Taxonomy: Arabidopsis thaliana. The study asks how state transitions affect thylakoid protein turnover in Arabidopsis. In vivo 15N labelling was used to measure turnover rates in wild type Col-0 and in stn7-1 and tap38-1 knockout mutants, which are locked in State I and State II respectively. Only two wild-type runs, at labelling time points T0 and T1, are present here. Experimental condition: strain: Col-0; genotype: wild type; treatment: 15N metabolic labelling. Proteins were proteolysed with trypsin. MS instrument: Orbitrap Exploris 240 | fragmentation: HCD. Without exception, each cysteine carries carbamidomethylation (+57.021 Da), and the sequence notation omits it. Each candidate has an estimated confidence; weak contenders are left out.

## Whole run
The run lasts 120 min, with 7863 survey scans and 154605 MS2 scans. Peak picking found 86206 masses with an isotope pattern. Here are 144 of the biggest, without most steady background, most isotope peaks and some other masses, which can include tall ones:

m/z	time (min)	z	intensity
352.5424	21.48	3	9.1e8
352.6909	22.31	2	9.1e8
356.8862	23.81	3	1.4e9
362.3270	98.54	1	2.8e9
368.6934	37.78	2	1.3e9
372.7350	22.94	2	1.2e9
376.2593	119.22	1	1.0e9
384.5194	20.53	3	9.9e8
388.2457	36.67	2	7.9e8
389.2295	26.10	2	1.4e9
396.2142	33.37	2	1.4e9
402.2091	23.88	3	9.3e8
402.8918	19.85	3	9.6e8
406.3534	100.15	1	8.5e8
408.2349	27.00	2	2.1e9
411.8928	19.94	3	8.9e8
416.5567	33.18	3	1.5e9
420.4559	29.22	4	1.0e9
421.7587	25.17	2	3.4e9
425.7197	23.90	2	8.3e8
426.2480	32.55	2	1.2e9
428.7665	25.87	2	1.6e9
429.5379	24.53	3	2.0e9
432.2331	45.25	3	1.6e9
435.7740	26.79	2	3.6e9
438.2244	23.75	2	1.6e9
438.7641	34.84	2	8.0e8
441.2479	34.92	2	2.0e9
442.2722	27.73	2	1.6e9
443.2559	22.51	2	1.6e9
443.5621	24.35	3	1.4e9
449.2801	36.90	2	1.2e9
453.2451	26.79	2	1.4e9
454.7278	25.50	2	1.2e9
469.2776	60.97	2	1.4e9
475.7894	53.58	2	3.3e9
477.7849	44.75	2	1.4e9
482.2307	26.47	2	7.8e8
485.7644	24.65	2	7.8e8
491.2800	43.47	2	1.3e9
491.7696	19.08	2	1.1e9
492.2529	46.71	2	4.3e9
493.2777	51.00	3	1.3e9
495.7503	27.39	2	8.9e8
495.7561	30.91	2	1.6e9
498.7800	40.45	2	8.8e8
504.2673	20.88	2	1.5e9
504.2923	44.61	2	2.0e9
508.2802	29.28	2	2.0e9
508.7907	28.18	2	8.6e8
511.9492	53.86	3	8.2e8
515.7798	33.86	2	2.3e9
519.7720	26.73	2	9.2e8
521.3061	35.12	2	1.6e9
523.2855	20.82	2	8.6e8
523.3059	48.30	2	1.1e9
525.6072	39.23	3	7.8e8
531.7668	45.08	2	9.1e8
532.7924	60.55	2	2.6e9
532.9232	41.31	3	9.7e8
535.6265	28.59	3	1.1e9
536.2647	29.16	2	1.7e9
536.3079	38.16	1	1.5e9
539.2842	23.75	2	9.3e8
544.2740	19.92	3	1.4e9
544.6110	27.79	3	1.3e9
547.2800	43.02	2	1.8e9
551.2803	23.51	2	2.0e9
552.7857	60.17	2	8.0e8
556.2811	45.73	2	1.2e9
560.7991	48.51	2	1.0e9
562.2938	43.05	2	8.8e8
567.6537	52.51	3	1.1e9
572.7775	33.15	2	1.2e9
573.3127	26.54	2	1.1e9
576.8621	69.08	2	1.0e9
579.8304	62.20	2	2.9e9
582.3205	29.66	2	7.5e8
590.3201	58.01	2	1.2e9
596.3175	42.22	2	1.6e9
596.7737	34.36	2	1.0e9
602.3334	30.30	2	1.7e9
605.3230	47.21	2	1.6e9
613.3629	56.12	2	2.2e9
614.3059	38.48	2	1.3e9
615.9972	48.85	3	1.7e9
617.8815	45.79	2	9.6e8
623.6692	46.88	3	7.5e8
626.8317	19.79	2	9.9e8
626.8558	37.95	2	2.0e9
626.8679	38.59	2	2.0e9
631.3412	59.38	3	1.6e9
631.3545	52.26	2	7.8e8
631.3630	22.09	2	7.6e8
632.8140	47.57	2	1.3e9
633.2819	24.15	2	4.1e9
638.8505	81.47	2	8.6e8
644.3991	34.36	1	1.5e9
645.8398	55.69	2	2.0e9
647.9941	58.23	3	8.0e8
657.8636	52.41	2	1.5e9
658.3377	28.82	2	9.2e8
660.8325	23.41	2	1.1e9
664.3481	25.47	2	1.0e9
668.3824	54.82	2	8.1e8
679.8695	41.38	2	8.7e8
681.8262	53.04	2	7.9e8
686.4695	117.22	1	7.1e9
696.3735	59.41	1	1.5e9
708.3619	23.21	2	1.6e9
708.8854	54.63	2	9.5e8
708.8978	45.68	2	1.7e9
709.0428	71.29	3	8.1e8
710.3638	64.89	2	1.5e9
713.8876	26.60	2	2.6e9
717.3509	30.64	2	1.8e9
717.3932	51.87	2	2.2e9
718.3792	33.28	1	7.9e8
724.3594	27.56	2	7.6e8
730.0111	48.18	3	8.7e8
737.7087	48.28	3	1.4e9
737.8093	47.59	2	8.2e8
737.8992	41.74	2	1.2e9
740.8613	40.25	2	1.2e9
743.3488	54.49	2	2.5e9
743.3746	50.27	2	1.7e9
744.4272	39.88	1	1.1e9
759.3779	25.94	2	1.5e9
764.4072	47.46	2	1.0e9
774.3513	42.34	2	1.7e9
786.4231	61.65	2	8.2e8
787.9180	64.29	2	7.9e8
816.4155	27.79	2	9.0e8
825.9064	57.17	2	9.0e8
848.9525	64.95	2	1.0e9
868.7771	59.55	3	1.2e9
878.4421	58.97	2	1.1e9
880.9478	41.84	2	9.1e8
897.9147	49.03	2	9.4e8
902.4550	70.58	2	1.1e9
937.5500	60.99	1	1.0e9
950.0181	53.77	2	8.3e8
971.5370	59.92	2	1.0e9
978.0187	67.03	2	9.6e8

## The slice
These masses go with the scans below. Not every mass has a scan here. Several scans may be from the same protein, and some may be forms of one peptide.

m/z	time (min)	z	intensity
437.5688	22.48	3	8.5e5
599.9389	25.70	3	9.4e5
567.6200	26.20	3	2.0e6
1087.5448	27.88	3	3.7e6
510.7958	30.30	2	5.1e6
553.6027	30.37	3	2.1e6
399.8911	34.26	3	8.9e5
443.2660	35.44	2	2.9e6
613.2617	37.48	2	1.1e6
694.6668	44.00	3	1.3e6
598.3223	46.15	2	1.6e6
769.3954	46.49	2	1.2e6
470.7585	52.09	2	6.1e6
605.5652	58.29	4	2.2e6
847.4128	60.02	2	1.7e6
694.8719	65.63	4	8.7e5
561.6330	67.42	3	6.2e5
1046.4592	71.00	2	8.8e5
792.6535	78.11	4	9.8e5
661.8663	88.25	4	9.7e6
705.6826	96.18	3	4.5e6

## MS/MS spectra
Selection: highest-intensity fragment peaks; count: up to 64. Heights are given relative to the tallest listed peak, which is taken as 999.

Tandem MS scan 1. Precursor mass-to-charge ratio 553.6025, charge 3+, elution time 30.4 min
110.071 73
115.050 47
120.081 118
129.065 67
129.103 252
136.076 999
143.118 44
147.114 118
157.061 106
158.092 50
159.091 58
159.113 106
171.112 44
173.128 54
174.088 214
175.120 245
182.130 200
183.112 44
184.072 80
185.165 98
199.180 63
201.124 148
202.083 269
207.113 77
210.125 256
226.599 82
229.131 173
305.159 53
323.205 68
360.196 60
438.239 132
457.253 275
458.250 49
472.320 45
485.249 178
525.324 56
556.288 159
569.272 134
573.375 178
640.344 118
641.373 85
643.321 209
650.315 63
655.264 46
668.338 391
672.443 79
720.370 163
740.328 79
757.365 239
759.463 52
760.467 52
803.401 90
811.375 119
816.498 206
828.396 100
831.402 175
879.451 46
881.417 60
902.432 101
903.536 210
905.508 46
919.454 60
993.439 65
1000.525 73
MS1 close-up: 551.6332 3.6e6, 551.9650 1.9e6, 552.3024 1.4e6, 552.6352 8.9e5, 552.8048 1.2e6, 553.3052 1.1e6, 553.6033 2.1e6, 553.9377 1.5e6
Interpreted peaks: 136.076: imm. Y; 668.338: b6; 202.083: internal NS; 175.120: y1; 757.365: y6; 174.088: internal NS-CO; 643.321: y5; 485.249: y3; 831.402: b7; 556.288: y4; 569.272: b5; 811.375: y7-NH3; 120.081: imm. F; 640.344: a6; 902.432: b8; 828.396: y7; 184.072: internal NS-H2O; 305.159: y2-NH3; 158.092: y1-NH3; 171.112: internal AV; 143.118: internal AV-CO
Sequences that fit:
- EDRPAVYANSAYFR - very strong, 99%

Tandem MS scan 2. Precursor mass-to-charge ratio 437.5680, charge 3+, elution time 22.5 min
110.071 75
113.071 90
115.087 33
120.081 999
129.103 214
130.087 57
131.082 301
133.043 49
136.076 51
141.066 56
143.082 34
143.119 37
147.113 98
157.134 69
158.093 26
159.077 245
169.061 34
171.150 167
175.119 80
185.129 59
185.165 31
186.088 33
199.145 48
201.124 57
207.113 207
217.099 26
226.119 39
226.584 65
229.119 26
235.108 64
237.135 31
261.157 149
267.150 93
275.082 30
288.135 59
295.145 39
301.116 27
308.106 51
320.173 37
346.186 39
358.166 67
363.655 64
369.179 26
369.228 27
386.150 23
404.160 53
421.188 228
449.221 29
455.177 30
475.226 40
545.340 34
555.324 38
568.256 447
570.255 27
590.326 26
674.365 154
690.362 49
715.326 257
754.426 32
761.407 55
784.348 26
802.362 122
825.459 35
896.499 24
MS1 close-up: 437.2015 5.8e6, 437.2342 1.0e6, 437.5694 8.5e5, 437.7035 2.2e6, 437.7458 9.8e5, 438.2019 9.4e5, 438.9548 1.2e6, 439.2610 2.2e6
Interpreted peaks: 129.103: y1-H2O; 147.113: y1; 267.150: y2-NH3; 110.071: imm. H; 130.087: y1-NH3; 555.324: y5; 825.459: y8; 169.061: b2-NH3; 186.088: b2; 754.426: y7; 301.116: b3; 158.093: a2; 896.499: y9
Sequences that fit:
- ANDLAAAQSLAHK selected as M+1 - strong, 90%

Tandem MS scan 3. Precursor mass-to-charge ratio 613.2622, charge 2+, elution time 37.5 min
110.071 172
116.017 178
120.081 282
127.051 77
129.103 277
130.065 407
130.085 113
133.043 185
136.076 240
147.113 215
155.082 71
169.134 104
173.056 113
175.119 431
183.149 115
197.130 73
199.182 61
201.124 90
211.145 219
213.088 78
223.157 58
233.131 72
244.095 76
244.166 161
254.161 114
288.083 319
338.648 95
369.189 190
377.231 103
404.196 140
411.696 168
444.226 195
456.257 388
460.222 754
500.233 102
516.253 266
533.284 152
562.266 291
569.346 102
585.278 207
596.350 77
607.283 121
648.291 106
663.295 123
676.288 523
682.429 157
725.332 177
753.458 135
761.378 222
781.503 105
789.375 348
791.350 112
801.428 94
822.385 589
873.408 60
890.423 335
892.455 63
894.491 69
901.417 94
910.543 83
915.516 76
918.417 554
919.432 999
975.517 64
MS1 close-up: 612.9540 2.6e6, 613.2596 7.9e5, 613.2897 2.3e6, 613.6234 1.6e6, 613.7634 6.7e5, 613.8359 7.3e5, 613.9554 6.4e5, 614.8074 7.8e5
Interpreted peaks: none
Sequences that fit: not identified

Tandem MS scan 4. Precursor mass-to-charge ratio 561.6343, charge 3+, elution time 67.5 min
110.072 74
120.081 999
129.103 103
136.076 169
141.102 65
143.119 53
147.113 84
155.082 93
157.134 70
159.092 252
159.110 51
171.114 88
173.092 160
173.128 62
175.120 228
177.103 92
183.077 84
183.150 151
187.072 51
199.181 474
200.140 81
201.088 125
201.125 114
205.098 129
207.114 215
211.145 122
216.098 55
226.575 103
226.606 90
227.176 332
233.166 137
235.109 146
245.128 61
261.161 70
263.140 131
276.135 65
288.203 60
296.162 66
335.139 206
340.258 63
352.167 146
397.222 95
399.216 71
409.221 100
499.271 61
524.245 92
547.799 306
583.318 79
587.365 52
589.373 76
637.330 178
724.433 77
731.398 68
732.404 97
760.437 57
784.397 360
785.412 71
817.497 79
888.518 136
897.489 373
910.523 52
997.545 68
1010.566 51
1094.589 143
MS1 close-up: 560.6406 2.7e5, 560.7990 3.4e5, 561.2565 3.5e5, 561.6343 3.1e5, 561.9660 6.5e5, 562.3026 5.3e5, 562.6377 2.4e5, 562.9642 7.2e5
Interpreted peaks: 120.081: imm. F; 547.799: y8++; 159.092: imm. W; 175.120: y1; 173.092: a2; 1094.589: y8; 201.088: b2; 183.077: b2-H2O; 583.318: y9++; 724.433: y5; 110.072: imm. H; 997.545: y7; 296.162: b3-H2O; 276.135: internal GFA; 499.271: y7++; 288.203: y2; 587.365: y4
Sequences that fit:
- EALGFAPSWHLWLR - very strong, 99%
Likely also present: LLLFLDAYR [z=2] - 227.176: b2; 340.258: b3; 409.221: y3; 524.245: y4; 637.330: y5; 784.397: y6; 897.489: y7; 1010.566: y8

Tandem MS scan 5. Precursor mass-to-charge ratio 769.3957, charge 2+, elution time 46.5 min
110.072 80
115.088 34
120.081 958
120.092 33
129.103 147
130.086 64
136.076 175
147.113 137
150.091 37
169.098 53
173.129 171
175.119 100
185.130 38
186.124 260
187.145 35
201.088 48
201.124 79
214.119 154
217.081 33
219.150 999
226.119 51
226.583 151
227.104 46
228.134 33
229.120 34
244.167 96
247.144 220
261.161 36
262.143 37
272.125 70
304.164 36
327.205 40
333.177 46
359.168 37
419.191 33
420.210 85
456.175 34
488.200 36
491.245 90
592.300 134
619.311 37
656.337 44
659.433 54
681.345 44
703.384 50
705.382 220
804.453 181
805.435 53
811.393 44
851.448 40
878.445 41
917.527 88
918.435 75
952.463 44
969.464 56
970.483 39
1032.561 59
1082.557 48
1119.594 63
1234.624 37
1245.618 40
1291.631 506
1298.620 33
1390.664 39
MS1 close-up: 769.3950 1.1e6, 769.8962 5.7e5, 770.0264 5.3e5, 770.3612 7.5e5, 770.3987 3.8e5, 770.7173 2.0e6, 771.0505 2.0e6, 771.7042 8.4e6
Interpreted peaks: 219.150: a2; 120.081: imm. F; 1291.631: y13; 247.144: b2; 705.382: y7; 804.453: y8; 129.103: y1-H2O; 147.113: y1; 592.300: y6; 491.245: y5; 917.527: y9; 420.210: y4; 201.124: internal DL-CO; 272.125: internal VGD; 130.086: y1-NH3; 1119.594: y11; 1032.561: y10; 333.177: y3; 1234.624: y12; 262.143: y2; 304.164: b3; 229.120: internal DL; 419.191: b4
Sequences that fit:
- FVGDSDLVLTASADK - very strong, 99%

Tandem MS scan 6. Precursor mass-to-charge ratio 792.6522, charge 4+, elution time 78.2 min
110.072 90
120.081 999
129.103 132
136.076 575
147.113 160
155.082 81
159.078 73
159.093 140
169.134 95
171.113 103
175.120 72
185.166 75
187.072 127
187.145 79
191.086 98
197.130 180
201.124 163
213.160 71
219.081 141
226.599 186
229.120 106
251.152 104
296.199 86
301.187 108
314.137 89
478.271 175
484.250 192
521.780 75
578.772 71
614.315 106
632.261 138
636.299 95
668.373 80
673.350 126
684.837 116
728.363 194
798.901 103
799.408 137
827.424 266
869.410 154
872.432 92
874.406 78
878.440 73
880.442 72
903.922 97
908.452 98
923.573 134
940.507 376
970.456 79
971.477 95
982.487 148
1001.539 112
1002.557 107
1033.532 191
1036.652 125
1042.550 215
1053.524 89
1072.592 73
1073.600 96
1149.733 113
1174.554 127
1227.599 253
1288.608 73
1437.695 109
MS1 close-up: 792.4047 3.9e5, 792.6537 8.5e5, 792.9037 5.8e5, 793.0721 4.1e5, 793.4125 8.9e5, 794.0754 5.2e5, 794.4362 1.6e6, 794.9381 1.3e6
Interpreted peaks: 120.081: imm. F; 136.076: imm. Y; 827.424: y7-NH3; 1042.550: y9; 728.363: y6-NH3; 799.408: b13++ isotope; 684.837: b11++; 798.901: b13++; 872.432: b14++; 110.072: imm. H; 521.780: y9++; 880.442: b7; 175.120: y1
Sequences that fit:
- RNPHEFVPYVEIDFAFYPTVDVLQDR selected as M+1 - weak, 60%
- another sequence or form - weak, 40%

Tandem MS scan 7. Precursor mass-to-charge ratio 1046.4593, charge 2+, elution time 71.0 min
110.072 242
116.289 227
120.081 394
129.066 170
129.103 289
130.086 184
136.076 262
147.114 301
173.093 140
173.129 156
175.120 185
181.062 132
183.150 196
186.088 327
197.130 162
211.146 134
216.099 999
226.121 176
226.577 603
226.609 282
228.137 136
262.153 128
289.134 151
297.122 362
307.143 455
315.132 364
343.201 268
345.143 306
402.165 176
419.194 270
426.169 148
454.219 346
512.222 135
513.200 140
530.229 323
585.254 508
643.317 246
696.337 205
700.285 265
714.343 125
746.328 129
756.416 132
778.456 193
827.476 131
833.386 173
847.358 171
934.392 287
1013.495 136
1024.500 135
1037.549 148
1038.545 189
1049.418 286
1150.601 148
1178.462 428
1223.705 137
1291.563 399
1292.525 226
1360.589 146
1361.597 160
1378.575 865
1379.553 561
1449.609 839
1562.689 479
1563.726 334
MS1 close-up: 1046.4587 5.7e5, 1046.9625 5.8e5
Interpreted peaks: 216.099: b2; 1378.575: y11; 1449.609: y12; 585.254: y4; 1562.689: y13; 307.143: y2; 1178.462: y9; 1291.563: y10; 120.081: imm. F; 315.132: internal QEG; 297.122: internal QEG-H2O; 454.219: y3; 186.088: internal GQ; 530.229: b5; 345.143: b3; 147.114: y1; 129.103: y1-H2O; 934.392: y7; 1049.418: y8; 700.285: y5; 643.317: b6; 696.337: b7-H2O; 130.086: y1-NH3; 402.165: b4; 847.358: y6; 1361.597: y11-H2O isotope; 289.134: y2-H2O; 1360.589: y11-H2O; 513.200: b5-NH3; 512.222: b5-H2O; 714.343: b7
Sequences that fit:
- SQEGQLASLEDSFDMFCK - very strong, 99%

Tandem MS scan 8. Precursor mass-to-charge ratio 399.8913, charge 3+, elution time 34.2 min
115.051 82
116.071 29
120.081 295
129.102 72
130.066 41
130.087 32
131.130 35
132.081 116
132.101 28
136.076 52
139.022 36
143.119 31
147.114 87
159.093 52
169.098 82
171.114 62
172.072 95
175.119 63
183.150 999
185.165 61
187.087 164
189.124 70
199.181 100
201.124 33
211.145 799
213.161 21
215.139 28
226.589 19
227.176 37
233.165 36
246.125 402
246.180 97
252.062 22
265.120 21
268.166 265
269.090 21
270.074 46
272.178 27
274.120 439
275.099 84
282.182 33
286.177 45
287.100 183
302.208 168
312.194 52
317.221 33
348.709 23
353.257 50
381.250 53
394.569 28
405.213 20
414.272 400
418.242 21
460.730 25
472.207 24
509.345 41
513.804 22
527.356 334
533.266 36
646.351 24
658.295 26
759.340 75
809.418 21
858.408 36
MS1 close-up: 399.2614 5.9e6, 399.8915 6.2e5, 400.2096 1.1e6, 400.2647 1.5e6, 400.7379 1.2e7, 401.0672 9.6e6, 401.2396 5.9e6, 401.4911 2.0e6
Interpreted peaks: 199.181: a2; 759.340: y5; 175.119: y1; 159.093: imm. W; 227.176: b2; 858.408: y6; 658.295: y4; 472.207: y3
Sequences that fit:
- IIIVTWCHR - moderate, 70%
- another sequence or form - very weak, 30%

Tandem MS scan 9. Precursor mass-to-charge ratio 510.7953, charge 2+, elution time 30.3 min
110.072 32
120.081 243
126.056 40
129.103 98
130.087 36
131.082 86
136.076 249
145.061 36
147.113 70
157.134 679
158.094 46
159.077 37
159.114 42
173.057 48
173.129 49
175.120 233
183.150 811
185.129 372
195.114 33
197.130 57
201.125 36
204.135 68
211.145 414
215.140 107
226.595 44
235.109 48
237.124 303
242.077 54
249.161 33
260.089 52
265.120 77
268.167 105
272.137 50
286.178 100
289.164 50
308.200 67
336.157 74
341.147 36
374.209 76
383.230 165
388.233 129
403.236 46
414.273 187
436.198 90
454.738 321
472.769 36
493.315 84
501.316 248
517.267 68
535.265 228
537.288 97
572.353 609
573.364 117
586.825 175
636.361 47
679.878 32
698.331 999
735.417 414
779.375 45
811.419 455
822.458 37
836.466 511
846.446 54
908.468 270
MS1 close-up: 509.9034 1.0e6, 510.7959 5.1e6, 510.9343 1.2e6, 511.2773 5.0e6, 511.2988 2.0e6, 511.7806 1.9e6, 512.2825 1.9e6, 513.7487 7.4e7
Interpreted peaks: 157.134: a2; 572.353: y5; 836.466: y7; 735.417: y6; 185.129: b2; 136.076: imm. Y; 501.316: y4; 175.120: y1; 388.233: y3; 268.167: b3-H2O; 286.178: b3; 336.157: internal TYA; 272.137: y2-NH3; 289.164: y2; 158.094: y1-NH3
Sequences that fit:
- ALTYAIVNR - very strong, 99%
Likely also present: IPIYVTCR [z=2] - 211.145: b2; 436.198: y3; 535.265: y4; 698.331: y5; 811.419: y6; 908.468: y7

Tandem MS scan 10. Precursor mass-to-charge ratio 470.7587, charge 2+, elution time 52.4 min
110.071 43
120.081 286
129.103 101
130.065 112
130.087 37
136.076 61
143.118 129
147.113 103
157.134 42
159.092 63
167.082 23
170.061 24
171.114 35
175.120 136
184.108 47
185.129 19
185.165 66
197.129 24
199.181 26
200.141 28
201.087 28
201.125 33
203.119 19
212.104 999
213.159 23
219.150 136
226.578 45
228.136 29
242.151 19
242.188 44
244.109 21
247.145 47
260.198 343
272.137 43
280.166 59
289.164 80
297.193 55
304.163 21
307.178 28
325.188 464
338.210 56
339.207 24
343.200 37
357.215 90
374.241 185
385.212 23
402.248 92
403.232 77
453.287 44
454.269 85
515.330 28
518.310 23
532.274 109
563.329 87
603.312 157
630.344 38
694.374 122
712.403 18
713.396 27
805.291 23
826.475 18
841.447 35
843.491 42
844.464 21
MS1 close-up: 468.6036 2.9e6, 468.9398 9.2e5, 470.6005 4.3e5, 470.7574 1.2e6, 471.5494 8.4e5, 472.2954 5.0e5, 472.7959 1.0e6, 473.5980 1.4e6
Interpreted peaks: 603.312: y5; 175.120: y1; 532.274: y4; 403.232: y3; 338.210: b3; 197.129: a2; 304.163: y2
Sequences that fit:
- [-17.0265]-QLLAEVER - moderate, 75%
- another sequence or form - very weak, 25%

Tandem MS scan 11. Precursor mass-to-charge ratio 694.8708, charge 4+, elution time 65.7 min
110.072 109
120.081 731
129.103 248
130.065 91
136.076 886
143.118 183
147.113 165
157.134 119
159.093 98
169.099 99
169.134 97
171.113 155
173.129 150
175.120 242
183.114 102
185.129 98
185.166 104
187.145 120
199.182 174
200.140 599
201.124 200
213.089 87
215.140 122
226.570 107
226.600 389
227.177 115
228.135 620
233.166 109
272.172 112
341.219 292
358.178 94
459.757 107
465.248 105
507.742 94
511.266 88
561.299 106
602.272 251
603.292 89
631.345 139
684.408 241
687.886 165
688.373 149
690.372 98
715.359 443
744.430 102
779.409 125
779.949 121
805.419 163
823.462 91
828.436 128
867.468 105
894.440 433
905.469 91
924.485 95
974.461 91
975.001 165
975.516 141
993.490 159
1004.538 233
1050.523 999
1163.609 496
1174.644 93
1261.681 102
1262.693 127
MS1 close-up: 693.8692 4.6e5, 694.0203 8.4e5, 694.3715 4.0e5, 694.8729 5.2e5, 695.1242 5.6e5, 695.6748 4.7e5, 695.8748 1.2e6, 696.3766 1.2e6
Interpreted peaks: 120.081: b2-NH3++; 715.359: b6; 602.272: b5; 175.120: y1; 1004.538: y9; 975.001: y19++; 687.886: y13++; 631.345: y12++; 828.436: b7; 1262.693: y12 isotope; 779.949: y15++; 561.299: y5; 465.248: b8++; 1261.681: y12; 744.430: y14++; 690.372: p-H2O++++; 924.485: y18++; 358.178: b6++; 1174.644: y11; 905.469: y8; 823.462: y16++
Sequences that fit:
- RVDACLLTDSSALLSGIVTDKDVATR - very strong, 99%

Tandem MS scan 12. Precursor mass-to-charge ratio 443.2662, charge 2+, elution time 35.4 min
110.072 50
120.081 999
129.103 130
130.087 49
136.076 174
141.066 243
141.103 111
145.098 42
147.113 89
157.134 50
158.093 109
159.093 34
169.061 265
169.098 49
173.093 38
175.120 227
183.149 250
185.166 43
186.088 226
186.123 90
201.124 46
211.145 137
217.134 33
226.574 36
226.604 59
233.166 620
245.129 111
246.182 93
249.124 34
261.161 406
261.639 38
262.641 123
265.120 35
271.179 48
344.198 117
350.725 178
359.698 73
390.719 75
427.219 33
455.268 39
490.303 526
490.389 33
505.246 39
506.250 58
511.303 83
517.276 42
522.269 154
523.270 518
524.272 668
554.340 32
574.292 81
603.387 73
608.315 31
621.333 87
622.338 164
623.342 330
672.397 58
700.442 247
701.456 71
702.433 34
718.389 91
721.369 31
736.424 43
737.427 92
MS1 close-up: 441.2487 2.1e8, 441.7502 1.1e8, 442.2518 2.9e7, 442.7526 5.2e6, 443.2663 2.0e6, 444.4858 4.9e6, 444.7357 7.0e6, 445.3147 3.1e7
Interpreted peaks: 120.081: imm. F; 490.303: y4; 169.061: b2-NH3; 700.442: y6; 186.088: b2; 350.725: y6++; 622.338: b6-H2O; 129.103: y1-H2O; 344.198: internal PFV; 158.093: a2; 246.182: y2; 147.113: y1; 603.387: y5; 130.087: y1-NH3; 455.268: internal PLPF
Sequences that fit:
- ANPLPFVK - very strong, 98%

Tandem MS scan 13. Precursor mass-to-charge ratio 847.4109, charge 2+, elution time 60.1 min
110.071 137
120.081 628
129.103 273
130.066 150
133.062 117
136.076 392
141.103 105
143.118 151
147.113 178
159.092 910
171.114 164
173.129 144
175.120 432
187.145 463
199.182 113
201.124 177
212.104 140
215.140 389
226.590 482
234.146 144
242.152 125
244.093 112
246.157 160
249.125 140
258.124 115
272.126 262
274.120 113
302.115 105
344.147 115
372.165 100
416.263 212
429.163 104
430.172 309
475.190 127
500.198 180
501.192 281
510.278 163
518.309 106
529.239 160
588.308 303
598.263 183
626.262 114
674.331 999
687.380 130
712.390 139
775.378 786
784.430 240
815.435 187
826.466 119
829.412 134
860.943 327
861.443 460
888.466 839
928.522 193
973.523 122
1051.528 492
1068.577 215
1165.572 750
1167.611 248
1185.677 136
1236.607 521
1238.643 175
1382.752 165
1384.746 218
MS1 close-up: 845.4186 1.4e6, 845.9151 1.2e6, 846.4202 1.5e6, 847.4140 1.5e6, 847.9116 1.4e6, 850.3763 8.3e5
Interpreted peaks: 674.331: y6; 159.092: imm. W; 888.466: y8; 775.378: y7; 1165.572: y10; 1236.607: y11; 1051.528: y9; 187.145: internal LT-CO; 175.120: y1; 136.076: imm. Y; 215.140: internal LT; 430.172: internal GDWA; 129.103: a2; 272.126: b3; 529.239: b5; 246.157: y2; 258.124: internal WA; 626.262: b6-NH3; 274.120: internal DW-CO; 302.115: internal DW; 372.165: internal WAN
Sequences that fit:
- VGDWANYLTPEMAAR - very strong, 99%

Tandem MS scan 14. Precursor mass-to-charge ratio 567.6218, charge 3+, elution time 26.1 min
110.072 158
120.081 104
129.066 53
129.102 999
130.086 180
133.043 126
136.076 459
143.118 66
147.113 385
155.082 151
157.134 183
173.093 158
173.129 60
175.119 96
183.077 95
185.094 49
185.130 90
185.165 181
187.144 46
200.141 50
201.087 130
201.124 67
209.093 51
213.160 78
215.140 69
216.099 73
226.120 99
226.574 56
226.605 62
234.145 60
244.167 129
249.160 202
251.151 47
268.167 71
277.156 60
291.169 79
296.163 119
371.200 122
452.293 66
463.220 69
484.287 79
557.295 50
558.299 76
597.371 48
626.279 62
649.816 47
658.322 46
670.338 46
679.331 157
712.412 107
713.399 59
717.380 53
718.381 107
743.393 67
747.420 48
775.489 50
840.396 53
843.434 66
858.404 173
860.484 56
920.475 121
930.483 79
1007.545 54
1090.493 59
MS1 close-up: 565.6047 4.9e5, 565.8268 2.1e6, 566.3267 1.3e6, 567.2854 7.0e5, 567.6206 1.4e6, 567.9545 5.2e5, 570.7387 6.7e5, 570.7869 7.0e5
Interpreted peaks: 129.102: y1-H2O; 147.113: y1; 130.086: y1-NH3; 858.404: b8; 110.072: imm. H; 679.331: y12++; 133.043: imm. C(cam); 371.200: y3; 712.412: y6; 484.287: y4; 930.483: y8; 216.099: b2; 268.167: internal PGI; 743.393: y13++; 843.434: y7; 234.145: y2; 1090.493: y9; 840.396: b8-H2O; 597.371: y5; 670.338: y12-H2O++
Sequences that fit:
- TNKPGICSMDILHSK - very strong, 99%

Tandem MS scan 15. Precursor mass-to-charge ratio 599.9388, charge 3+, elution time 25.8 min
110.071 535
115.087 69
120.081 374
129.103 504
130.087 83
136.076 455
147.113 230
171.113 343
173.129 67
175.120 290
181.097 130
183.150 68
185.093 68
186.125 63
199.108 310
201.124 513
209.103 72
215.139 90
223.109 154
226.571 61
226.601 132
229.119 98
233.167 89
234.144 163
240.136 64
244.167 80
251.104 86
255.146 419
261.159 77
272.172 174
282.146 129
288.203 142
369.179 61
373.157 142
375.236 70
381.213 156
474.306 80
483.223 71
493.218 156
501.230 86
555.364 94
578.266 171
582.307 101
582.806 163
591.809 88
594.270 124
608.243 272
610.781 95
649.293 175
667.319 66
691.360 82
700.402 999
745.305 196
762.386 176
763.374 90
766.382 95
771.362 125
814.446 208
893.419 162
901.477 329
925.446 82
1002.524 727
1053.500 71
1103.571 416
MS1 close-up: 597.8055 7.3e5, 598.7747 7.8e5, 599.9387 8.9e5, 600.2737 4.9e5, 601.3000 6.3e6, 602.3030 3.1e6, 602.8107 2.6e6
Interpreted peaks: 110.071: imm. H; 136.076: imm. Y; 175.120: y1; 608.243: y5; 745.305: y6; 762.386: b7; 649.293: b6; 578.266: b5; 493.218: y4; 373.157: y6++; 594.270: p-NH3+++; 610.781: y10++; 925.446: b8; 1053.500: b9
Sequences that fit:
- [-17.0265]-QELSHALYQHDSACR - very strong, 99%

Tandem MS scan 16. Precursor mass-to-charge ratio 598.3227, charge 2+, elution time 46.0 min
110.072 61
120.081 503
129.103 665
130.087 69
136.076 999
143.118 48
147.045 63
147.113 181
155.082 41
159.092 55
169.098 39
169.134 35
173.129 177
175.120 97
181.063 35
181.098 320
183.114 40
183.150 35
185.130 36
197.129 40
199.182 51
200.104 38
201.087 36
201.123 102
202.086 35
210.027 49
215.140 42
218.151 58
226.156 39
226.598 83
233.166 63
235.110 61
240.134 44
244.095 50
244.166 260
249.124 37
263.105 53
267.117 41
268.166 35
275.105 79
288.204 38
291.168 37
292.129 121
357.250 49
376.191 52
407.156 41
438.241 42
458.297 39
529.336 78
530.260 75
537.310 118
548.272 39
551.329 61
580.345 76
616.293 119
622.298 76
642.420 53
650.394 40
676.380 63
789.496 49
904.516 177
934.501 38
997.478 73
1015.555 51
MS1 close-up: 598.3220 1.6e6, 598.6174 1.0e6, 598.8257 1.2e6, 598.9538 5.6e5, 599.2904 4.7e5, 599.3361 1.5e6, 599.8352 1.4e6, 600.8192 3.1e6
Interpreted peaks: 136.076: imm. Y; 129.103: y1-H2O; 120.081: imm. F; 244.166: y2; 147.113: y1; 904.516: y8; 292.129: b2; 275.105: b2-NH3; 529.336: y5; 130.087: y1-NH3; 235.110: internal DF-CO; 642.420: y6; 263.105: internal DF; 1015.555: y9-NH3; 244.095: internal QD; 789.496: y7; 357.250: y3; 215.140: internal TL; 407.156: b3; 197.129: internal TL-H2O; 226.156: y2-H2O; 458.297: y4; 185.130: internal IA
Sequences that fit:
- YQDFIATLPK - very strong, 99%

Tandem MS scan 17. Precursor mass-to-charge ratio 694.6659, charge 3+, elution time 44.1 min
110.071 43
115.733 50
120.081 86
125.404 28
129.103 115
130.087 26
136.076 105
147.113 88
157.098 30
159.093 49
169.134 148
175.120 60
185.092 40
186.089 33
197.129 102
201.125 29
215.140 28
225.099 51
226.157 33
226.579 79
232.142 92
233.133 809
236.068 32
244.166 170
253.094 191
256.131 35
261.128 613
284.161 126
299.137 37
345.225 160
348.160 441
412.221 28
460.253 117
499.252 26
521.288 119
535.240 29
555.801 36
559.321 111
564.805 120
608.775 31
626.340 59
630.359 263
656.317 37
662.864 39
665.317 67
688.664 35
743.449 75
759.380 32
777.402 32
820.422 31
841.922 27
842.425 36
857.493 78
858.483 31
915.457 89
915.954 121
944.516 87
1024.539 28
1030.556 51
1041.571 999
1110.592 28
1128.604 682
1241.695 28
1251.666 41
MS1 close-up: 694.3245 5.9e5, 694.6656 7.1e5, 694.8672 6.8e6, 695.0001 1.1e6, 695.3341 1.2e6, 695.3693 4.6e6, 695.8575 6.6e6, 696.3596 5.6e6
Interpreted peaks: 253.094: b2; 244.166: y2; 915.954: y15++ isotope; 129.103: y1-H2O; 136.076: imm. Y; 915.457: y15++; 147.113: y1; 120.081: imm. F; 665.317: b11++; 225.099: a2; 110.071: imm. H; 656.317: b11-H2O++; 842.425: y14++ isotope; 688.664: p-H2O+++; 226.157: y2-H2O; 777.402: y13++; 608.775: b10++; 535.240: b9++; 841.922: y14++; 130.087: y1-NH3
Sequences that fit:
- DHFEARPTDFLVCSYPK - strong, 90%
Likely also present: M[+15.9949]ISPSNIAVDIGR [z=2] - 175.120: y1; 232.142: y2; 261.128: b2; 345.225: y3; 348.160: b3; 460.253: y4; 559.321: y5; 630.359: y6; 743.449: y7; 944.516: y9; 1041.571: y10; 1128.604: y11; 1241.695: y12

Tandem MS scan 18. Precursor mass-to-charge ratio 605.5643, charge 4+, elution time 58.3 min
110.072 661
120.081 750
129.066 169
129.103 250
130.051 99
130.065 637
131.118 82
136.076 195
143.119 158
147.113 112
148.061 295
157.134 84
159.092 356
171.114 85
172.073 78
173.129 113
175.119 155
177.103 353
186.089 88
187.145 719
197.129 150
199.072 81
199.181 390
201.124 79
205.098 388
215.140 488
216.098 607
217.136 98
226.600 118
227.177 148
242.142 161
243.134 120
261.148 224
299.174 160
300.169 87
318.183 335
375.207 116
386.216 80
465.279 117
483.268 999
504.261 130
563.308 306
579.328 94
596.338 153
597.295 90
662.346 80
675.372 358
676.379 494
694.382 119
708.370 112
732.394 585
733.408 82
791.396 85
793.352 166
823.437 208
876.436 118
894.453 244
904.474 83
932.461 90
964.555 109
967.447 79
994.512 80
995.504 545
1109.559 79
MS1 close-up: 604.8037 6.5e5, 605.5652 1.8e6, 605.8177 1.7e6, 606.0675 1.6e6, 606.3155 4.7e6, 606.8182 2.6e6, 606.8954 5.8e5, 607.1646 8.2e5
Interpreted peaks: none
Sequences that fit: none found

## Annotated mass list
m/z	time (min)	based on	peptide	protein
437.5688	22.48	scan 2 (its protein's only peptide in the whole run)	ANDLAAAQSLAHK selected as M+1	VTE4 (rests on one peptide)
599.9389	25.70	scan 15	[-17.0265]-QELSHALYQHDSACR	PRP19B
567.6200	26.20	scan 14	TNKPGICSMDILHSK	PRP19B
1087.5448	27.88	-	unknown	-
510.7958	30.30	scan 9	ALTYAIVNR	SOT16
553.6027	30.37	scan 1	EDRPAVYANSAYFR	SOT16 (or a close relative)
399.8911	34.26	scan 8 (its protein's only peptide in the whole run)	IIIVTWCHR (uncertain)	VTE4, if the peptide is right (rests on one peptide)
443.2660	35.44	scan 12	ANPLPFVK	SOT16
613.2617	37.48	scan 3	unknown	-
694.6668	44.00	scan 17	DHFEARPTDFLVCSYPK	SOT16
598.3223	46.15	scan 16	YQDFIATLPK	SOT16
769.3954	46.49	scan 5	FVGDSDLVLTASADK	PRP19B
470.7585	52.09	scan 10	[-17.0265]-QLLAEVER (uncertain)	PRP19B, if the peptide is right
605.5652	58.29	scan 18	unknown	-
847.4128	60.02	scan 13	VGDWANYLTPEMAAR	SOT16
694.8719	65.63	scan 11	RVDACLLTDSSALLSGIVTDKDVATR	CBSCBSPB3
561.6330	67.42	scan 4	EALGFAPSWHLWLR	PAS2
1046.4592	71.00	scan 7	SQEGQLASLEDSFDMFCK	SOT16
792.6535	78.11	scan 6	RNPHEFVPYVEIDFAFYPTVDVLQDR selected as M+1 (uncertain)	SOT16, if the peptide is right
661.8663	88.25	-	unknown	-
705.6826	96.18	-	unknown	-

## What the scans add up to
- Scans 1, 7, 9, 12, 13, 16 and 17: 7 peptides of Cytosolic sulfotransferase 16 (SOT16, Q9C9D0). These scans cover residues 25-34, 65-81, 89-97, 183-200, 236-243, 288-301 and 305-319 of its 338 residues. 1 of the peptides could also come from a close relative. Scan 6 may belong here too.
- Scans 5, 14 and 15: 3 peptides of Pre-mRNA-processing factor 19 homolog 2 (PRP19B, O22785). These scans cover residues 99-113, 220-234 and 272-286 of its 525 residues. Scan 10 may belong here too.